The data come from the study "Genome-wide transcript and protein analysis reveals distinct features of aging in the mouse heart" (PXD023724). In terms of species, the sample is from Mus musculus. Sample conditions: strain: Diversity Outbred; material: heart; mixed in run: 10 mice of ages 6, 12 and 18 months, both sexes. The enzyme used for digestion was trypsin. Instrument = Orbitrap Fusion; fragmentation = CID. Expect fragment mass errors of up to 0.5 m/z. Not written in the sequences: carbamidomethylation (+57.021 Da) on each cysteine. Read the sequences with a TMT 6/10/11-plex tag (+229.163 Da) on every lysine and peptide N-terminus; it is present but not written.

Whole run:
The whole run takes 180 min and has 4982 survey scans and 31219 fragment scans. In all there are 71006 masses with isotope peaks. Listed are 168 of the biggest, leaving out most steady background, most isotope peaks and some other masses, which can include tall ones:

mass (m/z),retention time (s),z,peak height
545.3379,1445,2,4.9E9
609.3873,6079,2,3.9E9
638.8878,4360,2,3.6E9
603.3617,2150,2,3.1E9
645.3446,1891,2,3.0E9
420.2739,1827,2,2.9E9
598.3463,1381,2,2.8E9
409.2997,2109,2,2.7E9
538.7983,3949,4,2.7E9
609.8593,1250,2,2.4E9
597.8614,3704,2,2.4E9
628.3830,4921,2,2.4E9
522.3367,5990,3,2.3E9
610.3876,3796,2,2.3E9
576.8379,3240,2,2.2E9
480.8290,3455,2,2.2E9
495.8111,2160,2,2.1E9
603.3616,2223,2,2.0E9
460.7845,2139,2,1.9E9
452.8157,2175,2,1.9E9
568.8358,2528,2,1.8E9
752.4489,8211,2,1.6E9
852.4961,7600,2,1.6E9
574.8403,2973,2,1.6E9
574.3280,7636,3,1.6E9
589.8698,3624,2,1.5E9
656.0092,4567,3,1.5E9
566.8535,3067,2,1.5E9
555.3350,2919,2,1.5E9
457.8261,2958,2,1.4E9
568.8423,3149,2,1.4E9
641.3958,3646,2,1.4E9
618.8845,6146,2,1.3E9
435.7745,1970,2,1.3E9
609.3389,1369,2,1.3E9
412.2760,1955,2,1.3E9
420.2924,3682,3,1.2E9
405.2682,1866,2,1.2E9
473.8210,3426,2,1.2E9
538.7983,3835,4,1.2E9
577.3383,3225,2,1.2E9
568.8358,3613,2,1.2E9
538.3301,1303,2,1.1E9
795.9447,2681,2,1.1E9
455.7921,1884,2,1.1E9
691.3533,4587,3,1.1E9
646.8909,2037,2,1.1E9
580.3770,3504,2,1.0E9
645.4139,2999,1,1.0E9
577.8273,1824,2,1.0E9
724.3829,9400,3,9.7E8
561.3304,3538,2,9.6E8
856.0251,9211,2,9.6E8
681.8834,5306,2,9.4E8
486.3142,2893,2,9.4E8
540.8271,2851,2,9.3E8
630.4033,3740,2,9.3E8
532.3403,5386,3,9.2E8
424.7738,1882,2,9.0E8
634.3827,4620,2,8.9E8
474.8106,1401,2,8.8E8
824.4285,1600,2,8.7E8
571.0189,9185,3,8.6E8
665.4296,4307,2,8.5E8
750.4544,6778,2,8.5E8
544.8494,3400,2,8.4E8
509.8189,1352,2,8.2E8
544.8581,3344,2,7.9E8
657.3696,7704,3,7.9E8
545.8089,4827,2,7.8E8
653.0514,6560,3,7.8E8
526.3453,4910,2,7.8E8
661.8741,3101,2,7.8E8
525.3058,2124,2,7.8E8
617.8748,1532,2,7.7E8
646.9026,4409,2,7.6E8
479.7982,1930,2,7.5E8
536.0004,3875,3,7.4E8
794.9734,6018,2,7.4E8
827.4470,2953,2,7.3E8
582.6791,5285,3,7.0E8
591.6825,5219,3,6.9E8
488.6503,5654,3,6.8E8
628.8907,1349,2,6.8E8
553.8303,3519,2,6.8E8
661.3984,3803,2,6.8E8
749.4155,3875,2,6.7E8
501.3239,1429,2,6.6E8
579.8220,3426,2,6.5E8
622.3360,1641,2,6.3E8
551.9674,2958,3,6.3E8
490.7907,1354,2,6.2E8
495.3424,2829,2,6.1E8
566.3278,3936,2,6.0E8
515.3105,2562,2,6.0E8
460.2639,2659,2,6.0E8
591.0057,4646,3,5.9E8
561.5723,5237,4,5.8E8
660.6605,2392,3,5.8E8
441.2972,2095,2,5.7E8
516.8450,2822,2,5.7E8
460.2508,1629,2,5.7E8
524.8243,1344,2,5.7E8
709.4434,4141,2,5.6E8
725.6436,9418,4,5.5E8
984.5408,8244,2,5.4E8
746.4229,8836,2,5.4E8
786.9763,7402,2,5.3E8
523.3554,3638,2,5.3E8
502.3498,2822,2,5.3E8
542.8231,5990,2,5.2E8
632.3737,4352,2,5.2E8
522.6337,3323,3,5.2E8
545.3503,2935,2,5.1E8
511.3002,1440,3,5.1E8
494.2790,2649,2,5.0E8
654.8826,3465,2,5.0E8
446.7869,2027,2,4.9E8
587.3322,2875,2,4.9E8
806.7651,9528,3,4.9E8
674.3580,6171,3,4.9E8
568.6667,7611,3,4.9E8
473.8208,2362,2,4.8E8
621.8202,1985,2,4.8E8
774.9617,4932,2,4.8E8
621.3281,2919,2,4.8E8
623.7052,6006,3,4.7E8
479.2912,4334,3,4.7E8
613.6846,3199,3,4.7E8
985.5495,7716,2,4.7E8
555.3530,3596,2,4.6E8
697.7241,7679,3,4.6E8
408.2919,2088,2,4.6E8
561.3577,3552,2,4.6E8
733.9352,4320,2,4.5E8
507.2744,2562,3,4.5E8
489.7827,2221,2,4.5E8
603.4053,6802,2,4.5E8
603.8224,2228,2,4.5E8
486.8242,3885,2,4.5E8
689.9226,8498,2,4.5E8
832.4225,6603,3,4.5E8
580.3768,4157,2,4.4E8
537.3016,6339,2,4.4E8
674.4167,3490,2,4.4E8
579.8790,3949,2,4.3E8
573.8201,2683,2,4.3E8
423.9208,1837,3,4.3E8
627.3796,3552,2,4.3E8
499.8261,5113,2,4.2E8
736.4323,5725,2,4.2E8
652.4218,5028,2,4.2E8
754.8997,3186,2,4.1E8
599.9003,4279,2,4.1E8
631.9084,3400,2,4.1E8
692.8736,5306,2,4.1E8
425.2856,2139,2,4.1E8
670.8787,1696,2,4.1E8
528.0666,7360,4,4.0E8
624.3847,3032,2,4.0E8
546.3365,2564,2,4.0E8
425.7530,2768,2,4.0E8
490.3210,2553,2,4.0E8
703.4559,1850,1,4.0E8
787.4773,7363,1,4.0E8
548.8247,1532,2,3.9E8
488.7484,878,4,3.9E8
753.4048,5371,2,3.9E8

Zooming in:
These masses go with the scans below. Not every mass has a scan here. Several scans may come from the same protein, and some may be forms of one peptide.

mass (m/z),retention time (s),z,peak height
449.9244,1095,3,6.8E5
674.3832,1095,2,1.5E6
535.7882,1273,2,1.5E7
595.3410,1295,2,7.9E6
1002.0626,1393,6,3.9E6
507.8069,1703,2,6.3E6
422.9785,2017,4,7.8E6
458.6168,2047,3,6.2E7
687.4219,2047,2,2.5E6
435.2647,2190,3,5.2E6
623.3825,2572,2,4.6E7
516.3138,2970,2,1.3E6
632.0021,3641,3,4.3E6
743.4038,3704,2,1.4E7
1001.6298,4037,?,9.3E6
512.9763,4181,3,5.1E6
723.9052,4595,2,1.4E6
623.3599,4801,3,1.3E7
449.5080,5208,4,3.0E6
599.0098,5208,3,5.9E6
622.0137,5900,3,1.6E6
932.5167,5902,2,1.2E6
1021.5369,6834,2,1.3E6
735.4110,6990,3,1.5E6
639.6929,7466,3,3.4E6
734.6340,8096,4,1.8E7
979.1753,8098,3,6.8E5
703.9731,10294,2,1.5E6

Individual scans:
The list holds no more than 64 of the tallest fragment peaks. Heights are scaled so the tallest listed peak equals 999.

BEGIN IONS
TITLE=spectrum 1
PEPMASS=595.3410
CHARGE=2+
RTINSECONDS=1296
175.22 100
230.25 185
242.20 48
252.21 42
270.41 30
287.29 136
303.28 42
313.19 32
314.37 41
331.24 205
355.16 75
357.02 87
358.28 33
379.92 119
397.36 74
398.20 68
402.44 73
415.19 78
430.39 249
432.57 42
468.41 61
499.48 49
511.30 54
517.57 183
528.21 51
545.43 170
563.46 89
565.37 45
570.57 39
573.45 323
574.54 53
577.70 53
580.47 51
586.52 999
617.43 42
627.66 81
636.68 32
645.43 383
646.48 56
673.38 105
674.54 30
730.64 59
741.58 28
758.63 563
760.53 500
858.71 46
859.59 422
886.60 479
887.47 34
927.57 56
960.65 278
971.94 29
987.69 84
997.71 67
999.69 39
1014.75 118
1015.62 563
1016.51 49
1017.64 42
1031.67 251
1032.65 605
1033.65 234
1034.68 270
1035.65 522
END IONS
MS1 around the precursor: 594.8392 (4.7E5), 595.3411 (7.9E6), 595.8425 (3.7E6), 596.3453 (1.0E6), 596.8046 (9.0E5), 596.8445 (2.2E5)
Candidate: TVSQLQER, very high, 99%
Ion assignments:
y1	175.22
y2-NH3	287.29
a1	303.28
b1	331.24
a2	402.44
y3-NH3	415.19
b2	430.39
b3-H2O	499.48
b3	517.57
y4	545.43
parent-H2O 2+	586.52
b4	645.43
b4 iso1	646.48
y5	673.38
y5 iso1	674.54
b5-NH3	741.58
b5	758.63
y6	760.53
y7	859.59
b6	886.60
b6 iso1	887.47
a7	987.69
b7-H2O	997.71
b7	1015.62
b7 iso1	1016.51

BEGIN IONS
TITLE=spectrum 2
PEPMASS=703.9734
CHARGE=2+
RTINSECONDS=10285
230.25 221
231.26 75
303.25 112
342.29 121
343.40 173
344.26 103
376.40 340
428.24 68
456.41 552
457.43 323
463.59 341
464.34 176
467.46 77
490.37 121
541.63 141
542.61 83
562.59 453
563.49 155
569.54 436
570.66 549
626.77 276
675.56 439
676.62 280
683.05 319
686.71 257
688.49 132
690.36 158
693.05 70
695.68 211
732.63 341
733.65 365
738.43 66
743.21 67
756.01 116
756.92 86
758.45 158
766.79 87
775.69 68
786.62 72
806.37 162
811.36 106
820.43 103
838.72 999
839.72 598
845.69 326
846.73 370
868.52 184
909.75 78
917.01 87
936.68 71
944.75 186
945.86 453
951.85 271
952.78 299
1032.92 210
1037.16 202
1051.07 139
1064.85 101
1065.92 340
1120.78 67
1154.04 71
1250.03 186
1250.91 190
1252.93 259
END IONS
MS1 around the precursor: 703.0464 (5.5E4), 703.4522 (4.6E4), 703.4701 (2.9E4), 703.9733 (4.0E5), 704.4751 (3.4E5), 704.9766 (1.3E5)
Candidate: LLIYLVSK, very high, 99%
Ion assignments:
b1	343.40
y1	376.40
b2	456.41
y2	463.59
y6-H2O 2+	467.46
a3	541.63
y3	562.59
y3 iso1	563.49
b3	569.54
y4	675.56
b4	732.63
y5	838.72
y5 iso1	839.72
b5	845.69
b6	944.75
y6	951.85
y7	1064.85

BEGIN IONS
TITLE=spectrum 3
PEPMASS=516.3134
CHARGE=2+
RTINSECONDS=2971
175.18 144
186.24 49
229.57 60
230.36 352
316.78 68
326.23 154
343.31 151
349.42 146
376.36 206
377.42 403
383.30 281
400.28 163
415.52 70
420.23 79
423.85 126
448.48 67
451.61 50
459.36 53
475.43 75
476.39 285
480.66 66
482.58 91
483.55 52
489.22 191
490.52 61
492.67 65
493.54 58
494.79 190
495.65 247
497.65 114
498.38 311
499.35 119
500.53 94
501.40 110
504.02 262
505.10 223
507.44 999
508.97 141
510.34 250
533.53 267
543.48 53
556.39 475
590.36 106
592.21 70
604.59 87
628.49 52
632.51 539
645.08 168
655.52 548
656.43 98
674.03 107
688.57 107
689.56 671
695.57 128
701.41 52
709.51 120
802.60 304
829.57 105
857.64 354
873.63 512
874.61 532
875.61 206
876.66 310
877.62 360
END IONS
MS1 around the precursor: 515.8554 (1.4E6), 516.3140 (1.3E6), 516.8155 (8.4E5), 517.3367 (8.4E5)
Candidate: FVGVGPAR, very high, 99%
Ion assignments:
y1	175.18
y3	343.31
a1	349.42
b1	377.42
y4-NH3	383.30
y4	400.28
a2	448.48
b2-NH3	459.36
b2	476.39
parent-H2O 2+	507.44
b3	533.53
y6	556.39
b4	632.51
y7	655.52
y7 iso1	656.43
b5	689.56
b7	857.64

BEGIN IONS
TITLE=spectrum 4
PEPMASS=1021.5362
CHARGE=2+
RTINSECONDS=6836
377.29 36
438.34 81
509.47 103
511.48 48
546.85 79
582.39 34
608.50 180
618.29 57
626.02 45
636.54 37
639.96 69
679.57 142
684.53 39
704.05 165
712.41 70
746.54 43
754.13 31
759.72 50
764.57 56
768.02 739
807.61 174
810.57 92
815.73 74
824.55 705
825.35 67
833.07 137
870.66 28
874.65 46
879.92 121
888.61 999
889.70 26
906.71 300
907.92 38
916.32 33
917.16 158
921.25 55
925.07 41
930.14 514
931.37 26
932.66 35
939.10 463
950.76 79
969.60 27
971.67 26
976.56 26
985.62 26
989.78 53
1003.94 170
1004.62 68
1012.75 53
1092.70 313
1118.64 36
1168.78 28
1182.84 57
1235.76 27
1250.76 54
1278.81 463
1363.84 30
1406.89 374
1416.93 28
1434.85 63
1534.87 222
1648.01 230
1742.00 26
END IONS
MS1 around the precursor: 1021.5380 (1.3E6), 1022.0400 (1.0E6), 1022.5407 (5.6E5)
Candidate: AHAVAQVDAWQQLQTF, very high, 99%
Ion assignments:
y3-H2O	377.29
b2	438.34
b3	509.47
b4	608.50
y5	636.54
b5	679.57
b11 2+	704.05
y6-H2O	746.54
y6	764.57
b12 2+	768.02
b6	807.61
b13 2+	824.55
b7-H2O or b14 2+	888.61
b7	906.71
b15-H2O 2+	930.14
y7-H2O	932.66
b15 2+	939.10
parent-H2O 2+	1012.75
b9	1092.70
y9-H2O	1118.64
y10	1235.76
a10	1250.76
b10	1278.81
y11	1363.84
b11	1406.89
y12-H2O	1416.93
y12	1434.85
b12	1534.87
b13	1648.01
y15	1742.00

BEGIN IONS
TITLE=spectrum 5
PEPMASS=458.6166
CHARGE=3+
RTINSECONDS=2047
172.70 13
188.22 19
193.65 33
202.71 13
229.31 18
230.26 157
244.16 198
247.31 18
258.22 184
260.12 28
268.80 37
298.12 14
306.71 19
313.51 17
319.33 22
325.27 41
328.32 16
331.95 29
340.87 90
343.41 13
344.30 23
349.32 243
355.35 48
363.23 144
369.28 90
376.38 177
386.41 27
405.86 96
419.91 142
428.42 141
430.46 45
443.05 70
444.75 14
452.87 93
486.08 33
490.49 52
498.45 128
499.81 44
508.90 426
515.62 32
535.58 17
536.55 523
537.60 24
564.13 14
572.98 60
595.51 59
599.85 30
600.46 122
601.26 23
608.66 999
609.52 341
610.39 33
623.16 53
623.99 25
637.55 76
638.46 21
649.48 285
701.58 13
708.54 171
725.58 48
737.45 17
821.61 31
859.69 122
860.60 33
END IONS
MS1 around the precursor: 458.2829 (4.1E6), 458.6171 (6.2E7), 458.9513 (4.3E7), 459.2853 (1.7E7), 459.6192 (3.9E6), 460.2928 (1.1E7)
Candidate: REPIICK, very high, 98%
Ion assignments:
b2 2+	258.22
y2 2+	268.80
b4 2+	363.23
y1	376.38
b1	386.41
b5 2+	419.91
y5 2+	430.46
parent-H2O 3+	452.87
b2-NH3	498.45
b6 2+	499.81
b2	515.62
y2	536.55
y2 iso1	537.60
b3-NH3	595.51
y3	649.48
b4-NH3	708.54
b4	725.58
y5	859.69
y5 iso1	860.60

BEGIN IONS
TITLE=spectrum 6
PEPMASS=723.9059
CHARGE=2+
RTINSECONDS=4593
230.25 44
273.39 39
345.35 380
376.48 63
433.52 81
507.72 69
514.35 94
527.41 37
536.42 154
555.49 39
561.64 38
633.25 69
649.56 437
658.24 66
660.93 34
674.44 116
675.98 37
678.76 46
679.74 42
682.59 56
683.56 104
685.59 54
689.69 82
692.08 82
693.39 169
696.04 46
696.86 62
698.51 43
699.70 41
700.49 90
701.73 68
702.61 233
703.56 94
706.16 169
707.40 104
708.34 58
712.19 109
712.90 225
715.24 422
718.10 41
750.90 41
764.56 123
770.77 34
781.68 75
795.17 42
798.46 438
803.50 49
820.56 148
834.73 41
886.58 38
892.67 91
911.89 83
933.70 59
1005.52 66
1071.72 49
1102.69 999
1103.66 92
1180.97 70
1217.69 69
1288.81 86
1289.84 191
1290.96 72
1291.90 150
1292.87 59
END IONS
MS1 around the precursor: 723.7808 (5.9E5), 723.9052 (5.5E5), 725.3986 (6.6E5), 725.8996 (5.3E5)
Candidate: DPLQDICK, very high, 99%
Ion assignments:
b1	345.35
y1	376.48
a3	527.41
y2	536.42
b3	555.49
y3	649.56
b4	683.56
parent-H2O 2+	715.24
y4	764.56
b5	798.46
y5	892.67
b7	1071.72
y7	1102.69
y7 iso1	1103.66

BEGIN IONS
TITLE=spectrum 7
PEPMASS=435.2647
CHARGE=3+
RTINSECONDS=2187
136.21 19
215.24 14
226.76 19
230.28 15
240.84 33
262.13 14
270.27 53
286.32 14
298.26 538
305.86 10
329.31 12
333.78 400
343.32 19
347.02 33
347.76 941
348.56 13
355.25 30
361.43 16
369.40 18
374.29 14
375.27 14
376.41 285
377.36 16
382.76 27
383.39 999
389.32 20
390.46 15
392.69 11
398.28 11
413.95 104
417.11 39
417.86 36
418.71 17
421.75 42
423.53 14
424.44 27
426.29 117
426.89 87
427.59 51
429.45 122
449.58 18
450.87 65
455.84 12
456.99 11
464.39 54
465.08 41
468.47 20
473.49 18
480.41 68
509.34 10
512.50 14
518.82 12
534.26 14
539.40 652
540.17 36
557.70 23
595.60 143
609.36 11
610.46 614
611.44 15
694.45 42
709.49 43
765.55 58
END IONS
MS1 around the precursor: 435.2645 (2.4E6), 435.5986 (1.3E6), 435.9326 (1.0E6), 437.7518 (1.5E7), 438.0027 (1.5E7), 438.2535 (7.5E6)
Candidate: LHDVAYK, very high, 99%
Ion assignments:
b2 2+	240.84
y2 2+	270.27
b3 2+	298.26
b4 2+	347.76
y4 2+	355.25
y1	376.41
y1 iso1	377.36
b5 2+	383.39
parent-H2O 3+	429.45
b6 2+	465.08
b2	480.41
y2	539.40
b3	595.60
y3	610.46
y3 iso1	611.44
b4	694.45
y4	709.49
b5	765.55

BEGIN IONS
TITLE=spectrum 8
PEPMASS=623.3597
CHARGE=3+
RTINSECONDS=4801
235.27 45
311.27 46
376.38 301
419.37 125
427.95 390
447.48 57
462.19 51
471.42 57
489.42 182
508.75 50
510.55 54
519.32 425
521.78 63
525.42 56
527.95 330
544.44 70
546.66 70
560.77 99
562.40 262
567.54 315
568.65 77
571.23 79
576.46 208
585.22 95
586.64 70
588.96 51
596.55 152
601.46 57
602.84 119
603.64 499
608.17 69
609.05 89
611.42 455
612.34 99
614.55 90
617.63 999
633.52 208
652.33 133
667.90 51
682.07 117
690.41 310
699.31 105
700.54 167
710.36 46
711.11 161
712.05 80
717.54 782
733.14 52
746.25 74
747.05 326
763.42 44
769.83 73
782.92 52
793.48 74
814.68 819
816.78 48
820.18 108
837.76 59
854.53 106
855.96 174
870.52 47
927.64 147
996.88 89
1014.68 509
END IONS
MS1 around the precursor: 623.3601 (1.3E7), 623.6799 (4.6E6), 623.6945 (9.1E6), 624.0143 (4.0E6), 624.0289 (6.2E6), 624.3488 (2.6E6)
Candidate: LENLDLSHNNLK, very high, 99%
Ion assignments:
y1	376.38
y5 2+	427.95
y2	489.42
y7 2+	527.95
b8-H2O 2+	567.54
b8 2+ or y8-H2O 2+	576.46
y3	603.64
parent-H2O 3+	617.63
b10 2+	690.41
y10 2+	699.31
y4-NH3	700.54
y4	717.54
b11 2+	747.05
y11 2+	763.42
b5	814.68
y5	854.53
b6	927.64
b7	1014.68

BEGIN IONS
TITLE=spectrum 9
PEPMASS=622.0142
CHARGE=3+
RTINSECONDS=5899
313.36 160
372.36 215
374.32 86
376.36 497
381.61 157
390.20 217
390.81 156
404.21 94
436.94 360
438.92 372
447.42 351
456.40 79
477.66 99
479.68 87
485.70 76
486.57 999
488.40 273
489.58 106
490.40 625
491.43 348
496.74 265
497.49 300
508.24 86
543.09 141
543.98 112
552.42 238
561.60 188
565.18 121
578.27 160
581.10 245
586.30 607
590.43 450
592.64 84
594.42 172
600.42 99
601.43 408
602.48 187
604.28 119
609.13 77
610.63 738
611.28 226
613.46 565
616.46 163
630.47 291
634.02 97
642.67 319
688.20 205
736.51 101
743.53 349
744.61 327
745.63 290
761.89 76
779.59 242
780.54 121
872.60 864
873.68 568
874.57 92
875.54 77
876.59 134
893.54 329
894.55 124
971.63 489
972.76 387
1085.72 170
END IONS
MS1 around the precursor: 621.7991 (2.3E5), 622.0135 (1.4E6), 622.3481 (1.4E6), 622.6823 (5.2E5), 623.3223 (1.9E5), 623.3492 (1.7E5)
Candidate: VTSLLEVNCENK, very high, 99%
Ion assignments:
y1	376.36
b6 2+	436.94
y5 2+	447.42
b7 2+	486.57
y2	490.40
y6 2+	496.74
y7 2+	561.60
y8-H2O 2+	609.13
b4	630.47
b10 2+	688.20
b5	743.53
y4	779.59
y4 iso1	780.54
b6	872.60
b6 iso1	873.68
y5	893.54
y5 iso1	894.55
b7	971.63
b7 iso1	972.76
b8	1085.72

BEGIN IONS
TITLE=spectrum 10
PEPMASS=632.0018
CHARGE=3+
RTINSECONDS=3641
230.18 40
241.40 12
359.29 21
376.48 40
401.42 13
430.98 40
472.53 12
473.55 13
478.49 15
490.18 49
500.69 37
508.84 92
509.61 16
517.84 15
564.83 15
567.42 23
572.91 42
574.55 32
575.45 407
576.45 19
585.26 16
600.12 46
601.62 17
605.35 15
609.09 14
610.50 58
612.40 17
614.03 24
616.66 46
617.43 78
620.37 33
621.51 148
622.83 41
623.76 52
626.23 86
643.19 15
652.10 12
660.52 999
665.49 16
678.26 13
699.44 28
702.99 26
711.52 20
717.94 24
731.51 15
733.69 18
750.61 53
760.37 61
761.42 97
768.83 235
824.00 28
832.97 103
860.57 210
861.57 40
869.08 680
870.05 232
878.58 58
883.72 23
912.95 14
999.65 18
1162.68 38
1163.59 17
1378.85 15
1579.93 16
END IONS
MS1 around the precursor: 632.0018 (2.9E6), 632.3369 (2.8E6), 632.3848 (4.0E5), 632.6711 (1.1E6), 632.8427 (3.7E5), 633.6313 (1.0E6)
Candidate: ETDWVRQEMNK, very high, 99%
Ion assignments:
y1	376.48
b6 2+ or y6-H2O 2+	508.84
y7 2+	567.42
b7 2+	572.91
b3	575.45
b3 iso1	576.45
y3	621.51
parent-H2O 3+	626.23
y8 2+	660.52
b9 2+	702.99
y9 2+	717.94
y4	750.61
b4	761.42
y10 2+	768.83
b5	860.57
y5	878.58

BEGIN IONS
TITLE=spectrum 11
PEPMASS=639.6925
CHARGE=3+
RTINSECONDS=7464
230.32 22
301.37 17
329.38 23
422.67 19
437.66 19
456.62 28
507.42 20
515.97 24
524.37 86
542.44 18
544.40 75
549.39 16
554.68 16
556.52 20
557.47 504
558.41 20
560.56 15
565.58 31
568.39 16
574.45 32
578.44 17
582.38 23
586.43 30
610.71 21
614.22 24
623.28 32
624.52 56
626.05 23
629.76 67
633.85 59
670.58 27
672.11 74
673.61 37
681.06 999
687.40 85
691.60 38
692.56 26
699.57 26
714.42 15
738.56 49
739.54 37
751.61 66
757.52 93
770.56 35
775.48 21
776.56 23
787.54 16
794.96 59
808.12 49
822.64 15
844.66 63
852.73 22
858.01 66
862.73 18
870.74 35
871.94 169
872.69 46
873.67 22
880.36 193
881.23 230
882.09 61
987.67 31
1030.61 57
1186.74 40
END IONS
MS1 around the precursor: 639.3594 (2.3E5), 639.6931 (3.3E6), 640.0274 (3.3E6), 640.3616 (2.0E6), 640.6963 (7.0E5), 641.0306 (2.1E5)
Candidate: none found

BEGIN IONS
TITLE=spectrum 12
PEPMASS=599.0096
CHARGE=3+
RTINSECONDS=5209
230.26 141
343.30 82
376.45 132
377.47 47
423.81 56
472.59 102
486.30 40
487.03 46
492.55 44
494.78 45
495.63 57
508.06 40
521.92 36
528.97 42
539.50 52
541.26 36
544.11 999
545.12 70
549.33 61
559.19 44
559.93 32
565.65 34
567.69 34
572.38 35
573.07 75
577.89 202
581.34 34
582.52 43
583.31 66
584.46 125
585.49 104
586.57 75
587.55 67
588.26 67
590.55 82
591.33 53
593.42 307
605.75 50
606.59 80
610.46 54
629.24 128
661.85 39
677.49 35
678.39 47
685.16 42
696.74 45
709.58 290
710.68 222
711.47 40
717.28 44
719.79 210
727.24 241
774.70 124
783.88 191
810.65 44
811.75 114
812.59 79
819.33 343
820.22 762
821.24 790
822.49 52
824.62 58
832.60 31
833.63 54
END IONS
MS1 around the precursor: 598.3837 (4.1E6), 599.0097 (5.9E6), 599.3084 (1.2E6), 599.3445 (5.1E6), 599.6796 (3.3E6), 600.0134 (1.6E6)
Compared with scan 7, the neutral mass is about 491.23 Da heavier. Recurring here: that scan's y1, y2, y3 and y4. Moved by the same mass, divided by the ion's charge: that scan's b3 2+ to 544.11 (b7 2+ here), b5 2+ to 629.24 (b9 2+ here).
Candidate: IIENLHDVAYK with a sodium ion in place of a proton (+21.982 Da) (unlocalised), high, 90%
Ion assignments:
b1	343.30
y1	376.45
y1 iso1	377.47
y5 2+	423.81
y2	539.50
b7 2+	544.11
b8-H2O 2+	584.46
y3	610.46
b9 2+	629.24
y4	709.58
y10 2+	727.24

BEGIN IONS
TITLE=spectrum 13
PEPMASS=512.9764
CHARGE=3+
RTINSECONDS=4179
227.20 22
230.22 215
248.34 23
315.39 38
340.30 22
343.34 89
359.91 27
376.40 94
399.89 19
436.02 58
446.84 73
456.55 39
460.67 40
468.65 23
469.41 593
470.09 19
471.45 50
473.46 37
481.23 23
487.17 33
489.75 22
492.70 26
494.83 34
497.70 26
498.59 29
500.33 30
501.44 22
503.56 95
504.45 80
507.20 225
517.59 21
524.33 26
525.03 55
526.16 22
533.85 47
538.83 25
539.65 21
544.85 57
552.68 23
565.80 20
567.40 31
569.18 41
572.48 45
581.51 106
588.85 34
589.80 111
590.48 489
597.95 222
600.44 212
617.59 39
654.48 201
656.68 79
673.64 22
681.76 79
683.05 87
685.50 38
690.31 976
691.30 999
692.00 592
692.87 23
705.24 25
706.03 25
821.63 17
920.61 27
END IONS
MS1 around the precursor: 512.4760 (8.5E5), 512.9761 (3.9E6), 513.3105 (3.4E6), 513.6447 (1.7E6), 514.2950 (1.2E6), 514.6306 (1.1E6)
Candidate: IQEGAAVLQK plus a sodium ion in place of a proton (+21.982 Da), site not determined, low, 40%
Ion assignments:
a1	315.39
b1	343.34
y1	376.40
b2	471.45
parent-H2O 3+	507.20
b9 2+	581.51
y9 2+	597.95
y3-NH3	600.44
y3	617.59
b6	821.63
b7	920.61

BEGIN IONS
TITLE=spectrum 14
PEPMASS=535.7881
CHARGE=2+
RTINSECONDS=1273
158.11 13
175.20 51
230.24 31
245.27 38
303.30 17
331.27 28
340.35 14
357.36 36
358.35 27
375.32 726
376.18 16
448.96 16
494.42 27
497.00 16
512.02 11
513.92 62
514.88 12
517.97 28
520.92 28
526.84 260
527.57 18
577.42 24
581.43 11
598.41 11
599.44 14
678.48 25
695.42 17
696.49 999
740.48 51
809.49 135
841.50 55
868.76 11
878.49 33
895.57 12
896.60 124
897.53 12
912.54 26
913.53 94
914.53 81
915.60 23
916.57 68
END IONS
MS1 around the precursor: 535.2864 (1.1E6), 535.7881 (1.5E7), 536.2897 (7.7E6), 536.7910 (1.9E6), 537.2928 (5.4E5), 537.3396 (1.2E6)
Candidate: TYSDLSR, very high, 99%
Ion assignments:
y1	175.20
y2-NH3	245.27
b1	331.27
y3-H2O	357.36
y3	375.32
y3 iso1	376.18
b2	494.42
parent-H2O 2+	526.84
y5	577.42
b3	581.43
b4-H2O	678.48
b4	696.49
y6	740.48
b5	809.49
b6-H2O	878.49
b6	896.60
b6 iso1	897.53

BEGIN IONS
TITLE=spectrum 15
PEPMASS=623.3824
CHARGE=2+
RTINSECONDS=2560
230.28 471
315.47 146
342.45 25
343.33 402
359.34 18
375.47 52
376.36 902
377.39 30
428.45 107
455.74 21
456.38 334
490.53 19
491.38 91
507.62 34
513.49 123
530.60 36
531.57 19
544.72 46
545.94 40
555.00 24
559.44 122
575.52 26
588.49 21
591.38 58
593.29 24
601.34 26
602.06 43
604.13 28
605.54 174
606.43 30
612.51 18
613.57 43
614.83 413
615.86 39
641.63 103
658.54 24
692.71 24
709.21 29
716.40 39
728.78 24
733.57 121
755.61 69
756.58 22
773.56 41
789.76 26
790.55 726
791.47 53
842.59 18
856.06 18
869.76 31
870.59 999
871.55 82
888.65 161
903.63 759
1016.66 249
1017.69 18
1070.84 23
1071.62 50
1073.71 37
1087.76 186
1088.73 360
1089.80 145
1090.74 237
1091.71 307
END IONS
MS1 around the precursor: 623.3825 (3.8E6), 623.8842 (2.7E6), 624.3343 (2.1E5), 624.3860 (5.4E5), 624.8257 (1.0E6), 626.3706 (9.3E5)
Candidate: LIGQNDK, very high, 99%
Ion assignments:
a1	315.47
b1	343.33
y1-NH3	359.34
y1	376.36
y1 iso1	377.39
a2	428.45
b2	456.38
y2	491.38
b3	513.49
y3-NH3	588.49
y3	605.54
y3 iso1	606.43
a4	613.57
parent-H2O 2+	614.83
b4	641.63
y4-NH3	716.40
y4	733.57
b5	755.61
b5 iso1	756.58
y5-NH3	773.56
y5	790.55
y5 iso1	791.47
b6	870.59
b6 iso1	871.55
y6	903.63

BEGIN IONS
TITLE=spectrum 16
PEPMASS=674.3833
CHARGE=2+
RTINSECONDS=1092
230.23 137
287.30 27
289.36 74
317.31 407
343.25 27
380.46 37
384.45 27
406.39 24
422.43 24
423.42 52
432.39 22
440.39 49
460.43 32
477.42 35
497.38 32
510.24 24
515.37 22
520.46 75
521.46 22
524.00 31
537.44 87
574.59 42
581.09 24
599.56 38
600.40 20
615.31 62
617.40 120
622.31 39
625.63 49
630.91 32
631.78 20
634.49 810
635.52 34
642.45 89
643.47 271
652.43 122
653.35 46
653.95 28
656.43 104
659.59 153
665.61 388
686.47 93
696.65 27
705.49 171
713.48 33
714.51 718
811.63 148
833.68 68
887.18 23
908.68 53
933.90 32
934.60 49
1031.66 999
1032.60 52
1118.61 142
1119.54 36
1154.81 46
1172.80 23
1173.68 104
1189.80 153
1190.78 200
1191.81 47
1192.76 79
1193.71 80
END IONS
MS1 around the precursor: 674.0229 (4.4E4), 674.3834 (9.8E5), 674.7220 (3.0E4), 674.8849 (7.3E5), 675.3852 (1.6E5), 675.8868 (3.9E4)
Candidate: SPTQAPPPPAR, very high, 99%
Ion assignments:
a1	289.36
b1	317.31
y3	343.25
y4-H2O	422.43
y4-NH3	423.42
y4	440.39
b3-H2O	497.38
b3	515.37
y5-NH3	520.46
y5-NH3 iso1	521.46
y5	537.44
y6-NH3	617.40
y6	634.49
y6 iso1	635.52
b4	643.47
parent-H2O 2+	665.61
a5	686.47
y7	705.49
b5	714.51
b6	811.63
y8	833.68
b7	908.68
y9	934.60
y10	1031.66
y10 iso1	1032.60
b10	1173.68

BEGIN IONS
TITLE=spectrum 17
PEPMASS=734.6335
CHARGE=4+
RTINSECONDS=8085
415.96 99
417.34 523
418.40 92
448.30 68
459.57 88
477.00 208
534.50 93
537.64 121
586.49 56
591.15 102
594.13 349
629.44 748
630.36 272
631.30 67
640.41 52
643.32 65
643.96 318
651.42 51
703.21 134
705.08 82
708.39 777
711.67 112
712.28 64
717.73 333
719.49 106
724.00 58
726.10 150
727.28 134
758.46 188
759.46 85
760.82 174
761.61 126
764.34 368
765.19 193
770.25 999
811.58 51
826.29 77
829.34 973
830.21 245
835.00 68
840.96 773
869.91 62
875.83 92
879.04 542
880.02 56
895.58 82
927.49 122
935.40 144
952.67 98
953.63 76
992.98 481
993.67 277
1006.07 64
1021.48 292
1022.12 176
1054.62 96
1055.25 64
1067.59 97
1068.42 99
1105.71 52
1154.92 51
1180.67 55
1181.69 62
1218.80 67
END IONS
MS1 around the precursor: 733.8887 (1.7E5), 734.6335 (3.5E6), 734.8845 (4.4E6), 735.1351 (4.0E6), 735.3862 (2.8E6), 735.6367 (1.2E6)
Candidate: RDVQTPFLVELEVLDGHEPDGGQR, very high, 99%
Ion assignments:
y4	417.34
y4 iso1	418.40
y8 2+	448.30
y9 2+	477.00
y10 2+	534.50
b7 2+	537.64
y11 2+	591.15
b8 2+	594.13
y6	629.44
y6 iso1	630.36
y12 2+	640.41
y19 3+	703.21
y13 2+	705.08
b10 2+	708.39
y7	758.46
y7 iso1	759.46
b5-H2O	811.58
y15 2+	826.29
b12 2+	829.34
y16 2+	875.83
y8	895.58
b14 2+ or y9-NH3	935.40
y9	952.67
y9 iso1	953.63
b15 2+	992.98
b16 2+	1021.48
y10	1067.59
y11	1180.67

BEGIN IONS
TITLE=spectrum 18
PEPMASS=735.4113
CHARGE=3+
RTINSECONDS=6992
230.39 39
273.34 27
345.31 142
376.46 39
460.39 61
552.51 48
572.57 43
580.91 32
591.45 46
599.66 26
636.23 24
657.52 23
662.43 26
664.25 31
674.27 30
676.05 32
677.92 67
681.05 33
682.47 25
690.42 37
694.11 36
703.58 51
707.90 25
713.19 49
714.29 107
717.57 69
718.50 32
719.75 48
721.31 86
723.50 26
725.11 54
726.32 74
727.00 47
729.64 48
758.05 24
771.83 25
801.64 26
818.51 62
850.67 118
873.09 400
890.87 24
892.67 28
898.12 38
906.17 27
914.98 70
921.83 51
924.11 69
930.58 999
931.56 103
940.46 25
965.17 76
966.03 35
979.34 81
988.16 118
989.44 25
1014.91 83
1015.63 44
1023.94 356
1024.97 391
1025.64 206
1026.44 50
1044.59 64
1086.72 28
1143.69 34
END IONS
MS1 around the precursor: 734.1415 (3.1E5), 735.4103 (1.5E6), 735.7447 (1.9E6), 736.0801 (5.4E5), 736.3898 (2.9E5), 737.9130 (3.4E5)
Candidate: N(+0.98)DMVQLLGPRPFTEK, very high, 99%
Ion assignments:
b1	345.31
y1	376.46
b2	460.39
y7 2+	552.51
y8 2+	580.91
b10 2+	677.92
b4	690.42
y10 2+	694.11
y11 2+	758.05
b5	818.51
y5 or b13 2+	850.67
y13 2+	873.09
y14 2+	930.58
b7	1044.59
y7-NH3	1086.72

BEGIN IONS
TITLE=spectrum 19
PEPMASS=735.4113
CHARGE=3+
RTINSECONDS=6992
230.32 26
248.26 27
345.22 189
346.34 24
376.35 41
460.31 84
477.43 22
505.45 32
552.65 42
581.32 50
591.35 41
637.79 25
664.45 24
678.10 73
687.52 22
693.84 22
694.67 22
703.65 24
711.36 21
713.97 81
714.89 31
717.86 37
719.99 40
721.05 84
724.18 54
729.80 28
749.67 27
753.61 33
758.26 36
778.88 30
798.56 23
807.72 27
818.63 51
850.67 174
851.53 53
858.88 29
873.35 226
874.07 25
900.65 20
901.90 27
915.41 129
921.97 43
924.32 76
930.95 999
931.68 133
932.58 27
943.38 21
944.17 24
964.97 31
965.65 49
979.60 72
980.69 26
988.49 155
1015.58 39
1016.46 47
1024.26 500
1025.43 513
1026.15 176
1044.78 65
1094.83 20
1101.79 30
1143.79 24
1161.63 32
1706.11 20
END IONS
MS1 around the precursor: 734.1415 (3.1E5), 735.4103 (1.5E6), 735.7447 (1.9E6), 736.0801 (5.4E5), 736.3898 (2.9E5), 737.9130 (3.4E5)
The same precursor as scan 18 and at about the same time. The peaks in common include that scan's b7, b10 2+, y1, y7 2+, y8 2+, y11 2+, y13 2+ and y14 2+.
Candidate: N(+0.98)DMVQLLGPRPFTEK, very high, 98%
Ion assignments:
b1	345.22
y1	376.35
b2	460.31
y2	505.45
y7 2+	552.65
y8 2+	581.32
b3	591.35
y9 2+	637.79
b10 2+	678.10
parent-H2O 3+	729.80
y4	753.61
y11 2+	758.26
y12 2+	807.72
b5	818.63
y5	850.67
y5 iso1	851.53
y13 2+	873.35
b14 2+	915.41
y14 2+	930.95
b6	931.68
b6 iso1	932.58
b7	1044.78
b8	1101.79
y8-NH3	1143.79

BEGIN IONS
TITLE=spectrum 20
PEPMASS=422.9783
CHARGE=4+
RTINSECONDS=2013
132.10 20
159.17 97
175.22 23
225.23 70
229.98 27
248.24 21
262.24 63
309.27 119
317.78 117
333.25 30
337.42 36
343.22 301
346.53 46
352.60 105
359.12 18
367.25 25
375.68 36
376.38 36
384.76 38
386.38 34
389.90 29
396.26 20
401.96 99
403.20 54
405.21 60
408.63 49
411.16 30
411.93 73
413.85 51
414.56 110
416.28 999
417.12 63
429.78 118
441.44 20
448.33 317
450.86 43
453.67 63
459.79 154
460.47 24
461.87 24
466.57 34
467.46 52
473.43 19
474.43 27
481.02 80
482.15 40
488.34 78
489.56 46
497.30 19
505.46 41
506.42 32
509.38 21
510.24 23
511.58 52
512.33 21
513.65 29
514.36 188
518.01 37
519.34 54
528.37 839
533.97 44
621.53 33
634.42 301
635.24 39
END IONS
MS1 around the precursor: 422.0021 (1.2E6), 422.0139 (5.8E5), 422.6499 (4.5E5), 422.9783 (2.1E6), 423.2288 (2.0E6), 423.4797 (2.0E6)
Candidate: KEDSHWWSR, very high, 99%
Ion assignments:
immonium W	159.17
y1	175.22
y2	262.24
y4 2+	317.78
b5 3+	352.60
b3 2+	416.28
y6 2+	429.78
y3	448.33
b4 2+	459.79
b5 2+	528.37
y4	634.42
y4 iso1	635.24

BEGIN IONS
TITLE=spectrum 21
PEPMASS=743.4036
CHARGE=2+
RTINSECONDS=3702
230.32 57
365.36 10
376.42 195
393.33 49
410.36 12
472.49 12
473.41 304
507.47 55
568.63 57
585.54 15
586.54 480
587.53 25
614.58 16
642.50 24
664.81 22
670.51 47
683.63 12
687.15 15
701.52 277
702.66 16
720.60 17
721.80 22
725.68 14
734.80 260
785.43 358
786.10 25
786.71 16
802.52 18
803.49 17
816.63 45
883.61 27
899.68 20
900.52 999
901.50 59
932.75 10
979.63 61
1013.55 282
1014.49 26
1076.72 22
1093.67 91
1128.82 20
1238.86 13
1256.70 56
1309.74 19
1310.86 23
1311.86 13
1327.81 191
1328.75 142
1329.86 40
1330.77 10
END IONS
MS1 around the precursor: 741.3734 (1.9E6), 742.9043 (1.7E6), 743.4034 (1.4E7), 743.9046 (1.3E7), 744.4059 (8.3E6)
Candidate: YNYDDLPK, very high, 99%
Ion assignments:
a1	365.36
y1	376.42
b1	393.33
y2	473.41
b2	507.47
y3-H2O	568.63
y3	586.54
y3 iso1	587.53
a3	642.50
b3	670.51
y4	701.52
y4 iso1	702.66
parent-H2O 2+	734.80
b4	785.43
y5	816.63
b5-NH3	883.61
b5	900.52
b5 iso1	901.50
y6	979.63
b6	1013.55
b6 iso1	1014.49
y7-NH3	1076.72
y7	1093.67

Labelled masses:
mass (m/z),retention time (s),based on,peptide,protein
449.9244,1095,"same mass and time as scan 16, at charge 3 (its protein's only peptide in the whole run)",SPTQAPPPPAR,Sorbs2 (rests on one peptide)
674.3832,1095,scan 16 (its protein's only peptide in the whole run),SPTQAPPPPAR,Sorbs2 (rests on one peptide)
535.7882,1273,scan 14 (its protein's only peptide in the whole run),TYSDLSR,Apcs (rests on one peptide)
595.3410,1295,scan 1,TVSQLQER,Apoa1
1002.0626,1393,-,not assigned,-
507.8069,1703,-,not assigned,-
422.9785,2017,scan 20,KEDSHWWSR,Afg3l2
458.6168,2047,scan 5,REPIICK,Idh2
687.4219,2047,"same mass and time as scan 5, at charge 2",REPIICK,Idh2
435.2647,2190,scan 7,LHDVAYK,Uqcrc2
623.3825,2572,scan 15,LIGQNDK,Serpinf2
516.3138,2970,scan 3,FVGVGPAR,Afg3l2 (or a close relative)
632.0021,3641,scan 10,ETDWVRQEMNK,Apoa1
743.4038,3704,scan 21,YNYDDLPK,Acot2 (or a close relative)
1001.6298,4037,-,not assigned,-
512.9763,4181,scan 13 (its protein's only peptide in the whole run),IQEGAAVLQK + a sodium ion in place of a proton (+21.982 Da) (site open) (only a guess),"Arf4, if the peptide is right (rests on one peptide)"
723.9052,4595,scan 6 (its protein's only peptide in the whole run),DPLQDICK,Pgm2l1 (rests on one peptide)
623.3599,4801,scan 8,LENLDLSHNNLK,Gp1ba
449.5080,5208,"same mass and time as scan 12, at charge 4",IIENLHDVAYK with a sodium ion in place of a proton (+21.982 Da) (unlocalised),Uqcrc2
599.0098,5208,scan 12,"IIENLHDVAYK and a sodium ion in place of a proton (+21.982 Da), position not fixed by the fragments",Uqcrc2
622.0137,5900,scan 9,VTSLLEVNCENK,Gp1ba
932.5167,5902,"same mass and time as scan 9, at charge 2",VTSLLEVNCENK,Gp1ba
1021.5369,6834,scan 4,AHAVAQVDAWQQLQTF,Acot2
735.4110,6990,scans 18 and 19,N(+0.98)DMVQLLGPRPFTEK,Afg3l2
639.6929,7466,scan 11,not assigned,-
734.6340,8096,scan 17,RDVQTPFLVELEVLDGHEPDGGQR,Acot2
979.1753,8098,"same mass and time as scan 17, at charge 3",RDVQTPFLVELEVLDGHEPDGGQR,Acot2
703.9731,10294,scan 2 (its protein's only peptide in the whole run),LLIYLVSK,Igk (rests on one peptide)

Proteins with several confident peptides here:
- Scans 1 and 10: 2 peptides of Apolipoprotein A-I (Apoa1, Q00623). These scans cover residues 79-86 and 101-111 of its 264 residues.
- Scans 3, 18, 19 and 20: 3 peptides of Mitochondrial inner membrane m-AAA protease component AFG3L2 (Afg3l2, Q8JZQ2). These scans cover residues 121-129, 380-387 and 738-752 of its 802 residues. 1 of the peptides could also come from a close relative.
- Scans 4, 17 and 21: 3 peptides of Acyl-coenzyme A thioesterase 2, mitochondrial (Acot2, Q9QYR9). These scans cover residues 137-160, 232-239 and 429-444 of its 453 residues. 1 of the peptides could also come from a close relative.
- Scans 7 and 12: 2 peptides of Cytochrome b-c1 complex subunit 2, mitochondrial (Uqcrc2, Q9DB77). These scans cover residues 173-183 of its 453 residues.
- Scans 8 and 9: 2 peptides of Platelet glycoprotein Ib alpha chain (Gp1ba, O35930). These scans cover residues 25-36 and 95-106 of its 734 residues.